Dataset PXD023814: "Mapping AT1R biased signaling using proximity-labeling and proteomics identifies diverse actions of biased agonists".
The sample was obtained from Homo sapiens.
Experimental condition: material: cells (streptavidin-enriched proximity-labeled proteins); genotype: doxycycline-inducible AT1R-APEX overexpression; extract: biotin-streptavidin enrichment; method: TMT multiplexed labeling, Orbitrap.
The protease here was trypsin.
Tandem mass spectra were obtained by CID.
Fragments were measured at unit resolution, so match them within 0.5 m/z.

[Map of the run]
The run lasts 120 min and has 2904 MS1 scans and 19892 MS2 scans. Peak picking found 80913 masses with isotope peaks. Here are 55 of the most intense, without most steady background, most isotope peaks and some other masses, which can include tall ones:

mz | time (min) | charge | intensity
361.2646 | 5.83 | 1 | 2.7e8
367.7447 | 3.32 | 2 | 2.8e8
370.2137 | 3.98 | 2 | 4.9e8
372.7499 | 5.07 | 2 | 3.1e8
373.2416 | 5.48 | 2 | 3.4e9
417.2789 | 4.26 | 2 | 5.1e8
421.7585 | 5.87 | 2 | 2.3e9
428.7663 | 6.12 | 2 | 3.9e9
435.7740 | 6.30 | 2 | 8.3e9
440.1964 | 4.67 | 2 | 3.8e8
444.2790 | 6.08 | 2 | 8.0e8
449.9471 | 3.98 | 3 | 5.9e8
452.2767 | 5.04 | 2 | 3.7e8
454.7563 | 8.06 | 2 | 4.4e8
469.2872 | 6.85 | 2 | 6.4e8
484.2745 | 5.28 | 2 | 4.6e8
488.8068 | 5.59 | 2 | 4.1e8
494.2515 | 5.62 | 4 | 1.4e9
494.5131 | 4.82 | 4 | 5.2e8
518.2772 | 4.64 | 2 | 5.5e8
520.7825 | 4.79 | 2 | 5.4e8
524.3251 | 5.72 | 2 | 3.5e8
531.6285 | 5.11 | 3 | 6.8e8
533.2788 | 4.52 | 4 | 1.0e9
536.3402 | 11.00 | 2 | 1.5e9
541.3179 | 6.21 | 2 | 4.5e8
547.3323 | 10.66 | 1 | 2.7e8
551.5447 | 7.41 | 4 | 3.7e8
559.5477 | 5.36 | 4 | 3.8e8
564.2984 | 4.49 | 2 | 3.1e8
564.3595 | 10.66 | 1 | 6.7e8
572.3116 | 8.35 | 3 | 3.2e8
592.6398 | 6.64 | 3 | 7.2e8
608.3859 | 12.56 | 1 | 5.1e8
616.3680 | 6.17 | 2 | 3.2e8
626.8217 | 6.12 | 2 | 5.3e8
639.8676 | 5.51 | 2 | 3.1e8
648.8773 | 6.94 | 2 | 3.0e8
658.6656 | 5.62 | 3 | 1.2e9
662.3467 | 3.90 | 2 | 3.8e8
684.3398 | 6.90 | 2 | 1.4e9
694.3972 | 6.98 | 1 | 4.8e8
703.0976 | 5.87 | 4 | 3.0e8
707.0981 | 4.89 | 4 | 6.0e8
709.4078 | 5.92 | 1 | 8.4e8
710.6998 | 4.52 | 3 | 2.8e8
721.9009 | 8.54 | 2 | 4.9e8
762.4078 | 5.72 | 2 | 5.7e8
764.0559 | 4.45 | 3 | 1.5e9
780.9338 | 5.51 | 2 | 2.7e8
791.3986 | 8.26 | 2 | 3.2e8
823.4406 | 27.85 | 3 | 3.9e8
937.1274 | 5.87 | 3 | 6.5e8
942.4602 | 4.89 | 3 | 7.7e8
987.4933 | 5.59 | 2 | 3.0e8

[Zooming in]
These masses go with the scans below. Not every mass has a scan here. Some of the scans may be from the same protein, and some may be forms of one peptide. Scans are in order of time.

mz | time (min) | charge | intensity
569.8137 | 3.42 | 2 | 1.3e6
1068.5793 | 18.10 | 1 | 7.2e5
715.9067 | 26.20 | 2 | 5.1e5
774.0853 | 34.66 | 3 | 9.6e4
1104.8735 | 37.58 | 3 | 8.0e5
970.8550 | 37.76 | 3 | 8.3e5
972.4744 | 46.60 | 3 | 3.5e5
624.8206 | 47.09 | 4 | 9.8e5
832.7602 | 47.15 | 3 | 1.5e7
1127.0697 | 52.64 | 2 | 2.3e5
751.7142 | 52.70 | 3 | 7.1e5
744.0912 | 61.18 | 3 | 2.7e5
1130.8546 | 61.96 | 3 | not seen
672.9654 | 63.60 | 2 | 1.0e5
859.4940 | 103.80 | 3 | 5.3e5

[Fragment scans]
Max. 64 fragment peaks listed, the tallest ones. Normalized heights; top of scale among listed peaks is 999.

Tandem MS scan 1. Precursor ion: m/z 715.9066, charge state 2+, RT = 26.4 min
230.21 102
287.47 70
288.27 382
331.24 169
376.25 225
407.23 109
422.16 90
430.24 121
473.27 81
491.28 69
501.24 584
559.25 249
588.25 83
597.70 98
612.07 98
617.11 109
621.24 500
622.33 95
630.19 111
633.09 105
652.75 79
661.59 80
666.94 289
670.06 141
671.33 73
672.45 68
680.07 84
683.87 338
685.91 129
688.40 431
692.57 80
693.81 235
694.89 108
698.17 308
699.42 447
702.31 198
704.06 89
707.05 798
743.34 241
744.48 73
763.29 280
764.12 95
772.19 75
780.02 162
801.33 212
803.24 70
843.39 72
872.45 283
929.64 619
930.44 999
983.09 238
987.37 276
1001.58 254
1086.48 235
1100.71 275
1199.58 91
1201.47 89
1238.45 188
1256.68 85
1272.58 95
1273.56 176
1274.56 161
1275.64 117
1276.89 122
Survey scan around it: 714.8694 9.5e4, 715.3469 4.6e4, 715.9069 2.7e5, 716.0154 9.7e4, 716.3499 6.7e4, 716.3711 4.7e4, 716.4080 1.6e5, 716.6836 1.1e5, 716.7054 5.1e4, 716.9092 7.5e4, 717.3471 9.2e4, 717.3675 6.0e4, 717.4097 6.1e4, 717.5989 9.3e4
Peptide call: (tmt)-TVEEIEGVLGR [confident]
Protein: Colorectal mutant cancer protein (MCC, P23508)
Fragment annotation: b_1 (331.24) | b_2 (430.24) | y_5 (501.24) | b_3 (559.25) | y_6 (630.19) | b_4-NH3 (671.33) | b_4 (688.40) | precursor-H2O^2 (707.05) | y_7 (743.34) | y_7 13C (744.48) | b_5 (801.33) | y_8 (872.45) | b_6 (930.44) | b_7 (987.37) | y_9 (1001.58) | b_8 (1086.48) | b_9 (1199.58) | b_10 (1256.68)

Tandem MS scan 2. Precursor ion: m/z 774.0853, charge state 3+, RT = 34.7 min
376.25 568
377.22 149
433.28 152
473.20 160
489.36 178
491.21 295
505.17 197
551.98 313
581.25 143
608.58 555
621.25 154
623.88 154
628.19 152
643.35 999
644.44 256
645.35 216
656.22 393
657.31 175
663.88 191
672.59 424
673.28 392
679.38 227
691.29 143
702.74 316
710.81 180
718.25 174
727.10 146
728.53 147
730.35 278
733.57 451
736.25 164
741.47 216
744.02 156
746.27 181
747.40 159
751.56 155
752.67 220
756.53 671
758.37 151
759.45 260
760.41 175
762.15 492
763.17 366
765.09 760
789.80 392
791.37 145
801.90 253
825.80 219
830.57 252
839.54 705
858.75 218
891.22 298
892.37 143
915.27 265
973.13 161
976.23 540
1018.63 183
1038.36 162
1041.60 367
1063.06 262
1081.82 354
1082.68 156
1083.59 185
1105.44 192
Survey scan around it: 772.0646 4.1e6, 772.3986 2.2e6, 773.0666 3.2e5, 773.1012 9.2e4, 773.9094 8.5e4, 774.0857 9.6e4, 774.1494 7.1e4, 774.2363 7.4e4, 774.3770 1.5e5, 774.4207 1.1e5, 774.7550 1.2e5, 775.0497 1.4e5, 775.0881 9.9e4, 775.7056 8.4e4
Peptide call: no confident match

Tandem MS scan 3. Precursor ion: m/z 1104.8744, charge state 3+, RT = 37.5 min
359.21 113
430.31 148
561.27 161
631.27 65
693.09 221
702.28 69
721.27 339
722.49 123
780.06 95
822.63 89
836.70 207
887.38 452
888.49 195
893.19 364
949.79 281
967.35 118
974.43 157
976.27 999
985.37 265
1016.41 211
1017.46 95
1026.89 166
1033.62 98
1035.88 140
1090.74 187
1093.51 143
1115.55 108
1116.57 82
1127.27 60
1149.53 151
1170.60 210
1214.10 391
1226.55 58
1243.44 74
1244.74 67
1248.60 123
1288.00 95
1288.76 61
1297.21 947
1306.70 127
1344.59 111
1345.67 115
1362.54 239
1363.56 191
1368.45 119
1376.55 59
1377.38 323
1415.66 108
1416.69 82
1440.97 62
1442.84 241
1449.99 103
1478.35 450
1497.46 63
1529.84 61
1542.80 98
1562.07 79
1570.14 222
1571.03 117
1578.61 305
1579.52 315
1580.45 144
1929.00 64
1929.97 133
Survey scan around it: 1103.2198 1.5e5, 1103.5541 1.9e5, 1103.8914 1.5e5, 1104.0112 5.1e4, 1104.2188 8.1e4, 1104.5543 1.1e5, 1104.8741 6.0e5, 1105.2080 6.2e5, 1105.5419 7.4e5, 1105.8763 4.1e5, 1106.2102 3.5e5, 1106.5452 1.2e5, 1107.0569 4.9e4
Peptide call: unassigned

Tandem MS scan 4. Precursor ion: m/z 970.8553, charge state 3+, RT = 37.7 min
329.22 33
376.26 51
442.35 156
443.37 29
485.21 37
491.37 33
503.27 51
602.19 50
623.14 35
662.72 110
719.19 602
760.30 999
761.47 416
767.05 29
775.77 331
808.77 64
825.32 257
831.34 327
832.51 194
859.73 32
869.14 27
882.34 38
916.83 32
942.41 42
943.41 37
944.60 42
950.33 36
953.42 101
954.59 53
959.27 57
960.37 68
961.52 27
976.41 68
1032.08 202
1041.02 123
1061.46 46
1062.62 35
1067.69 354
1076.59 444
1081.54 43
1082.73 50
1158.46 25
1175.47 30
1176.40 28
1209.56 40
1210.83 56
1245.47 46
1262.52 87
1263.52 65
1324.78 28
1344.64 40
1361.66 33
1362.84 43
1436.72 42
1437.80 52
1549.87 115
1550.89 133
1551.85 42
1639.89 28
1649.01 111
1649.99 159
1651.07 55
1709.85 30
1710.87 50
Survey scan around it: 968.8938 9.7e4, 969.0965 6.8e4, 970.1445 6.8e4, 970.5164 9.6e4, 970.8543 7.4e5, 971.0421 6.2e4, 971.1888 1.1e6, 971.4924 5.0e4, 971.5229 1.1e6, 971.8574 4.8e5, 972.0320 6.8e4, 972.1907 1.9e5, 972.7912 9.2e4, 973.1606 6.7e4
Peptide call: (tmt)-VIPDDLAQQNLIVSNTEAPGDDK(tmt) [confident]
Protein: Desmocollin-2 (DSC2, Q02487)
Fragment annotation: b_1 (329.22) | y_1 (376.26) | b_2 (442.35) | b_2 13C (443.37) | y_2 (491.37) | b_11^2 (719.19) | y_5 (760.30) | y_5 13C (761.47) | b_12^2 (775.77) | b_13^2 (825.32) | y_6 (831.34) | y_6 13C (832.51) | b_6 (882.34) | y_7-H2O (942.41) | b_7 (953.42) | b_7 13C (954.59) | y_7 (960.37) | y_7 13C (961.52) | b_17^2 (1041.02) | y_8 (1061.46) | y_8 13C (1062.62) | b_8 (1081.54) | y_9-NH3 (1158.46) | y_9 (1175.47) | y_9 13C (1176.40) | b_9 (1209.56) | y_10-NH3 (1245.47) | y_10 (1262.52) | y_10 13C (1263.52) | y_11 (1361.66) | b_11 (1436.72) | b_12 (1549.87) | b_12 13C (1550.89) | b_13 (1649.01)

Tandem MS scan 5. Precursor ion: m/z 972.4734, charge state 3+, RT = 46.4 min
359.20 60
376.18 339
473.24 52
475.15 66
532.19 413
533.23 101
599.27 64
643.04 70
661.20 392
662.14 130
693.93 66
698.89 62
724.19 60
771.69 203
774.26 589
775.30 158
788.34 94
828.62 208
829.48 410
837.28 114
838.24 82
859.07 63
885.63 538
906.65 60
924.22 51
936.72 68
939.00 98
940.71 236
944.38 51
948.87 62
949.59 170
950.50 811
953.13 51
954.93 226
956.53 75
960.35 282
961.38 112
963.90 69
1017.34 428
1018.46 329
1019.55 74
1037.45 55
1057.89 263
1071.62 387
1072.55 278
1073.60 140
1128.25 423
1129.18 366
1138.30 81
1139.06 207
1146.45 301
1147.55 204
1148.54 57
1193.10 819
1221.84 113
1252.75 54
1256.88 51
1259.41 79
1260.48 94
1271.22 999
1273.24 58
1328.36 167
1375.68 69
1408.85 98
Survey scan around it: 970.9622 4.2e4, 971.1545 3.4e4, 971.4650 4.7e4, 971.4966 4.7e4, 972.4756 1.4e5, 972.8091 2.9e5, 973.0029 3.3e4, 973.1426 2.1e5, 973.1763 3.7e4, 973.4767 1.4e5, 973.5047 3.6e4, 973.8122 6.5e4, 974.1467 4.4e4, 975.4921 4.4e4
Peptide call: (tmt)-EHEVLSLC(cam)SEQDIEGWLEGVNSR [confident]
Protein: Sorting nexin-18 (SNX18, Q96RF0)
Fragment annotation: b_1 (359.20) | y_3 (376.18) | y_4 (475.15) | y_5 (532.19) | y_5 13C (533.23) | b_8^2 (599.27) | y_6 (661.20) | y_6 13C (662.14) | b_4 (724.19) | b_11^2 (771.69) | y_7 (774.26) | y_7 13C (775.30) | b_12^2 (828.62) | b_5 (837.28) | b_13^2 (885.63) | y_8 (960.35) | y_8 13C (961.38) | y_9 (1017.34) | y_9 13C (1018.46) | b_7 (1037.45) | b_16^2 (1071.62) | b_17^2 (1128.25) | y_10 (1146.45) | y_10 13C (1147.55) | y_11 (1259.41)

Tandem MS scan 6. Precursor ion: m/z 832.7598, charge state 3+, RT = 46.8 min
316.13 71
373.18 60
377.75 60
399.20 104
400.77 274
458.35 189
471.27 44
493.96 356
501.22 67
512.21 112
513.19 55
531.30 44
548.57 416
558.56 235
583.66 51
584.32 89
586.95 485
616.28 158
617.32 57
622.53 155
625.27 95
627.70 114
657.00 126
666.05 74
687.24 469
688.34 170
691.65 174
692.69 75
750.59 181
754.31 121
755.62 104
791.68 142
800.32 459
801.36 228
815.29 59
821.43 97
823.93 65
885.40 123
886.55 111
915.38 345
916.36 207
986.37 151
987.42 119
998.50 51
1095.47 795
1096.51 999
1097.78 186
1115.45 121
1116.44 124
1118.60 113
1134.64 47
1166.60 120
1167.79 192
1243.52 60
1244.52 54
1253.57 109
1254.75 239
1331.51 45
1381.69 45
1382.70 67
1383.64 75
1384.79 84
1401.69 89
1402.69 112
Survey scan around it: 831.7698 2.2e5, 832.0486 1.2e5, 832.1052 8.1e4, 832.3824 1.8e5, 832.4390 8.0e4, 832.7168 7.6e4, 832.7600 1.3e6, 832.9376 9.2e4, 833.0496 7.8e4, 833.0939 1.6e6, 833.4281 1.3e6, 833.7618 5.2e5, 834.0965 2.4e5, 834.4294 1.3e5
Peptide call: (tmt)-EAADAIDAEGASAPLMELLHSR [confident]
Protein: Junction plakoglobin (JUP, P14923)
Fragment annotation: y_6^2 (377.75) | y_3 (399.20) | b_6^2 (400.77) | b_7^2 (458.35) | b_3 (501.22) | y_4 (512.21) | y_9^2 (548.57) | y_10^2 (583.66) | b_10^2 (586.95) | b_4 (616.28) | b_4 13C (617.32) | b_11^2 (622.53) | y_5 (625.27) | y_11^2 or y_18^3 (627.70) | b_5 (687.24) | b_5 13C (688.34) | y_13^2 (691.65) | y_6 (754.31) | y_14^2 (755.62) | y_15^2 (791.68) | b_6 (800.32) | b_6 13C (801.36) | y_7 (885.40) | b_7 (915.38) | b_7 13C (916.36) | b_8 (986.37) | b_8 13C (987.42) | y_9 (1095.47) | b_9 (1115.45) | y_10 (1166.60) | b_11 (1243.52) | b_11 13C (1244.52) | y_11 (1253.57) | y_13 (1381.69) | b_13-H2O (1383.64) | b_13 (1401.69)

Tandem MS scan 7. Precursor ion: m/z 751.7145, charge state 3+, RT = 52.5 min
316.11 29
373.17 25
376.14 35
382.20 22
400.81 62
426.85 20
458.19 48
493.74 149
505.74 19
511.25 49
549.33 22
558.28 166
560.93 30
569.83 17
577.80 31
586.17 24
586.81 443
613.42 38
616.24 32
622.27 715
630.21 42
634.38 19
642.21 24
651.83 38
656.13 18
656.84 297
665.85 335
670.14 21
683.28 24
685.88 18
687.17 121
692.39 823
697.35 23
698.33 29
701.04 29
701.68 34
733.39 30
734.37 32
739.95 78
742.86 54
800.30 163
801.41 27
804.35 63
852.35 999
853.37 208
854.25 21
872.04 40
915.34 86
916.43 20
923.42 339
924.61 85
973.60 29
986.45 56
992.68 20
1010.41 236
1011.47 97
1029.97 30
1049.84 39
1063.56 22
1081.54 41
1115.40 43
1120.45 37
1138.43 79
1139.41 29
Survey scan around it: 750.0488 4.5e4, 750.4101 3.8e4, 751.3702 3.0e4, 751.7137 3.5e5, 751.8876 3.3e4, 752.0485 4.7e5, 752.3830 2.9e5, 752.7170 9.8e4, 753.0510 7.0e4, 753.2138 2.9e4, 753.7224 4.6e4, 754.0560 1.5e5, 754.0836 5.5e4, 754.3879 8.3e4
Relative to scan 6, this peptide measures about 243.14 Da lighter. Shared peaks include scan 6's b_4, b_5, b_6, b_7, b_8, b_9, b_10^2 and b_11^2. Moved by the same mass: scan 6's y_5 to 382.20 (y_3 here), y_6 to 511.25 (y_4 here), y_7 to 642.21 (y_5 here), y_9 to 852.35 (y_7 here), y_10 to 923.42 (y_8 here).
Peptide call: (tmt)-EAADAIDAEGASAPLMELLH [confident]
Protein: Junction plakoglobin (JUP, P14923)
Fragment annotation: y_3 (382.20) | b_8^2 (493.74) | y_4 (511.25) | b_9^2 (558.28) | b_10^2 (586.81) | b_4 (616.24) | b_11^2 (622.27) | y_5 (642.21) | b_12-H2O^2 (656.84) | b_12^2 (665.85) | b_5 (687.17) | b_13-H2O^2 (692.39) | b_6 (800.30) | b_6 13C (801.41) | y_7 (852.35) | y_7 13C (853.37) | b_7 (915.34) | b_7 13C (916.43) | y_8 (923.42) | y_8 13C (924.61) | b_8 (986.45) | y_9 (1010.41) | y_9 13C (1011.47) | y_10 (1081.54) | b_9 (1115.40) | y_11-H2O (1120.45) | y_11 (1138.43) | y_11 13C (1139.41)

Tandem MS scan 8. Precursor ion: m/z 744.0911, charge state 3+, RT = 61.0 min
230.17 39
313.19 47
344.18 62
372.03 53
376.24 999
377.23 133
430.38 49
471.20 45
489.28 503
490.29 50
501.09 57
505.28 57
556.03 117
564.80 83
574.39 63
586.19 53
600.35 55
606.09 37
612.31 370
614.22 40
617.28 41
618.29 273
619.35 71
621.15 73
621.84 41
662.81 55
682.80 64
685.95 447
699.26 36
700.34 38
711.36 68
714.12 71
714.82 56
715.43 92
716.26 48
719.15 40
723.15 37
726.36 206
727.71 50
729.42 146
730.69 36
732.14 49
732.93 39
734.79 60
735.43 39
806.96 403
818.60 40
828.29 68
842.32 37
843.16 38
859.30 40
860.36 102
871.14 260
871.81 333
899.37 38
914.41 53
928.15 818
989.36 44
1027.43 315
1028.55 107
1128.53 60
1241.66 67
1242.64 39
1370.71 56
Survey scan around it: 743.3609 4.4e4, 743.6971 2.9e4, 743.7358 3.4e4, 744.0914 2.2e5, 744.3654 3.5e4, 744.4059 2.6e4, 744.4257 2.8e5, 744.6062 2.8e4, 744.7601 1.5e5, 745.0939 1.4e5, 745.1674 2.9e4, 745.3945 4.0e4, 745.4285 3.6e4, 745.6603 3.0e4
Peptide call: (tmt)-QQEVEAITLELEELK(tmt) [confident]
Protein: Structural maintenance of chromosomes protein 2 (SMC2, O95347)
Fragment annotation: y_1 (376.24) | y_1 13C (377.23) | y_2 (489.28) | y_2 13C (490.29) | b_8-H2O^2 (556.03) | b_8^2 (564.80) | y_3-H2O (600.35) | b_9-H2O^2 (612.31) | y_3 (618.29) | y_3 13C (619.35) | b_10^2 (685.95) | y_4-H2O (729.42) | b_12^2 (806.96) | y_5 (860.36) | b_13^2 (871.81) | b_6 (914.41) | b_14^2 (928.15) | y_6 (989.36) | b_7 (1027.43) | b_7 13C (1028.55) | b_8 (1128.53) | b_9 (1241.66) | b_9 13C (1242.64)

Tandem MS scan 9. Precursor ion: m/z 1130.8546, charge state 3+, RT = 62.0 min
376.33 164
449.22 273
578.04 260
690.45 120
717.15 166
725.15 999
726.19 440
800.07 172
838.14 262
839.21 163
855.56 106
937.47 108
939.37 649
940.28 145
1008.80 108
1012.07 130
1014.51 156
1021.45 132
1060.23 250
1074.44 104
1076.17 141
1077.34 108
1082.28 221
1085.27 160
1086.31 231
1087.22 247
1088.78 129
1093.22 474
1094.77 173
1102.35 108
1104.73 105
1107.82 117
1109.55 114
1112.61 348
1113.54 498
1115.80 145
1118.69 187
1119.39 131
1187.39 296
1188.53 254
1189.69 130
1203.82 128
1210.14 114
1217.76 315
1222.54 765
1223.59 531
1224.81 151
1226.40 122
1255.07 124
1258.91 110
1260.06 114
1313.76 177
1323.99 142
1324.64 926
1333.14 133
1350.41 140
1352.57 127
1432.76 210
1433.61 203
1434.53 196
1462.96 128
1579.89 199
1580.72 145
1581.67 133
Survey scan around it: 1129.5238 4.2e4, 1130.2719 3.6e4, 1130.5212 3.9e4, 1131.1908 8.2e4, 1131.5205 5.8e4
Peptide call: (tmt)-IEDENDNYPIFTEETYTFTIFENC(cam)R as its M+1 isotope [fairly confident]
Protein: Desmocollin-2 (DSC2, Q02487)
Fragment annotation: y_3 (449.22) | y_4 (578.04) | y_5 (725.15) | y_5 13C (726.19) | y_6 (838.14) | y_6 13C (839.21) | y_13^2 (855.56) | y_7 (939.37) | y_7 13C (940.28) | y_8 (1086.31) | b_16-H2O^2 (1093.22) | b_16^2 (1102.35) | y_9 (1187.39) | y_9 13C (1188.53) | b_8 (1222.54) | b_8 13C (1223.59) | b_18^2 (1226.40) | b_20-H2O^2 (1323.99) | b_20^2 (1333.14) | y_10 (1350.41) | b_10 (1432.76) | b_10 13C (1433.61)

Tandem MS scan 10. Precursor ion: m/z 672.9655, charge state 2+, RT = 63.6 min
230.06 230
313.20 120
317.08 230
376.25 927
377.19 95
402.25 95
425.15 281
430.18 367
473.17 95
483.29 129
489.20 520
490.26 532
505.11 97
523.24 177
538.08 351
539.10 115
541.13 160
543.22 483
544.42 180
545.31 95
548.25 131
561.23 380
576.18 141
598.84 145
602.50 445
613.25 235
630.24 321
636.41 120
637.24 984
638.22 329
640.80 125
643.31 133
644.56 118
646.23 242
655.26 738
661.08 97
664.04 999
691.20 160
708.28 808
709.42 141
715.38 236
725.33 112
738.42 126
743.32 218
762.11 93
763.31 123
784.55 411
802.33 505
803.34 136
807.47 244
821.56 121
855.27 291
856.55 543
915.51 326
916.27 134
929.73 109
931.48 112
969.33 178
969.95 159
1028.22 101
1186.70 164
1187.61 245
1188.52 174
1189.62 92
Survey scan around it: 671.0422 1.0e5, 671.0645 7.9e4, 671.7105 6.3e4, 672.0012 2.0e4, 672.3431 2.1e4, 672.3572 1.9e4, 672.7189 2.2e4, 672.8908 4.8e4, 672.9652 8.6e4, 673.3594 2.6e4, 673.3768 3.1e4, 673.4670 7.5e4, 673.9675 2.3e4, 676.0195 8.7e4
Peptide call: (tmt)-SIISLLLK(tmt) [tentative]; else (tmt)-SILSLLIK(tmt) [tentative]
Protein: Tyrosine-protein phosphatase non-receptor type 9 (PTPN9, P43378) (or a close relative)
Fragment annotation (first sequence): b_1 (317.08) | y_1 (376.25) | y_1 13C (377.19) | a_2 (402.25) | b_2 (430.18) | y_2 (489.20) | b_3 (543.22) | b_3 13C (544.42) | y_3 (602.50) | b_4 (630.24) | precursor-H2O^2 (664.04) | y_4 (715.38) | b_5-H2O (725.33) | b_5 (743.32) | y_5 (802.33) | y_5 13C (803.34) | b_6 (856.55) | y_6 (915.51)

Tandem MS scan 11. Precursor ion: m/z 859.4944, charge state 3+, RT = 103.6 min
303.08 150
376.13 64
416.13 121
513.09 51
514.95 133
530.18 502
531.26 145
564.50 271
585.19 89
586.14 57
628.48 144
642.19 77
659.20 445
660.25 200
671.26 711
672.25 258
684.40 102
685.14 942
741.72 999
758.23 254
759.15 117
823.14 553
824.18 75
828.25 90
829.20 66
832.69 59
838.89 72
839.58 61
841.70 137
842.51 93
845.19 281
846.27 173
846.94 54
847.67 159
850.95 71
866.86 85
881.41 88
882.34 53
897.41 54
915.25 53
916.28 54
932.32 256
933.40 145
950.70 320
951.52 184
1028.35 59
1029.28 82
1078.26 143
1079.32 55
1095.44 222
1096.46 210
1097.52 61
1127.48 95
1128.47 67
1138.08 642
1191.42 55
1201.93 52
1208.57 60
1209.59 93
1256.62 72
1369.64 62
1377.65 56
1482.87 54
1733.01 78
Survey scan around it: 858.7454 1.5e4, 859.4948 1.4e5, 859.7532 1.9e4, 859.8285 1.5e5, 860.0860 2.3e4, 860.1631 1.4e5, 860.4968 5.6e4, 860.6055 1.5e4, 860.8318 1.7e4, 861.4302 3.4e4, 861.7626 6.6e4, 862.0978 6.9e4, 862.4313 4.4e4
Peptide call: (tmt)-LNTIPLFVQLLYSSVENIQR [confident]
Protein: Junction plakoglobin (JUP, P14923)
Fragment annotation: y_2 (303.08) | y_3 (416.13) | y_4-NH3 (513.09) | b_7^2 (514.95) | y_4 (530.18) | y_4 13C (531.26) | b_8^2 (564.50) | b_9^2 (628.48) | y_5-NH3 (642.19) | y_5 (659.20) | y_5 13C (660.25) | b_4 (671.26) | b_4 13C (672.25) | b_10^2 (685.14) | b_11^2 (741.72) | y_6 (758.23) | y_6 13C (759.15) | b_12^2 (823.14) | y_7-NH3 (828.25) | y_7 (845.19) | y_7 13C (846.27) | b_13^2 (866.86) | b_6 (881.41) | b_6 13C (882.34) | y_8-NH3 (915.25) | y_8 (932.32) | y_8 13C (933.40) | b_15-H2O^2 (950.70) | b_7 (1028.35) | y_9 (1095.44) | b_8 (1127.48) | b_18^2 (1138.08) | y_10-NH3 (1191.42) | y_10 (1208.57)

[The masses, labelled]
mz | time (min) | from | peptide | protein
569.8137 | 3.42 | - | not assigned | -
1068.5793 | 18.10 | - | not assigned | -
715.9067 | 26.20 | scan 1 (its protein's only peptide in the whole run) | (tmt)-TVEEIEGVLGR | MCC (rests on one peptide)
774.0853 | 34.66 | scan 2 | not assigned | -
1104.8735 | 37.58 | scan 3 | not assigned | -
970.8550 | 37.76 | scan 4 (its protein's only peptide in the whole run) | (tmt)-VIPDDLAQQNLIVSNTEAPGDDK(tmt) | DSC2 (rests on one peptide)
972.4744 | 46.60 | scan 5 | (tmt)-EHEVLSLC(cam)SEQDIEGWLEGVNSR | SNX18
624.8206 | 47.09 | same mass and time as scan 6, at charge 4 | (tmt)-EAADAIDAEGASAPLMELLHSR | JUP
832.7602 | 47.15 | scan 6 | (tmt)-EAADAIDAEGASAPLMELLHSR | JUP
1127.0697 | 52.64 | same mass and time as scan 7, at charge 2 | (tmt)-EAADAIDAEGASAPLMELLH | JUP
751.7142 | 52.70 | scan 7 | (tmt)-EAADAIDAEGASAPLMELLH | JUP
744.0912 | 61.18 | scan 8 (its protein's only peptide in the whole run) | (tmt)-QQEVEAITLELEELK(tmt) | SMC2 (rests on one peptide)
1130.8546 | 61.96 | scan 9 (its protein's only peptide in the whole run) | (tmt)-IEDENDNYPIFTEETYTFTIFENC(cam)R as its M+1 isotope | DSC2 (rests on one peptide)
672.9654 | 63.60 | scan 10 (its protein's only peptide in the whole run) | (tmt)-SIISLLLK(tmt) (I or L uncertain) | PTPN9 (or a close relative) (rests on one peptide)
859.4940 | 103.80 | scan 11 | (tmt)-LNTIPLFVQLLYSSVENIQR | JUP

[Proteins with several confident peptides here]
- Scans 4 and 9: 2 peptides of Desmocollin-2 (DSC2, Q02487). These scans cover residues 233-257 and 727-749 of its 901 residues.
- Scans 6, 7 and 11: 3 peptides of Junction plakoglobin (JUP, P14923). These scans cover residues 583-602 and 616-637 of its 745 residues.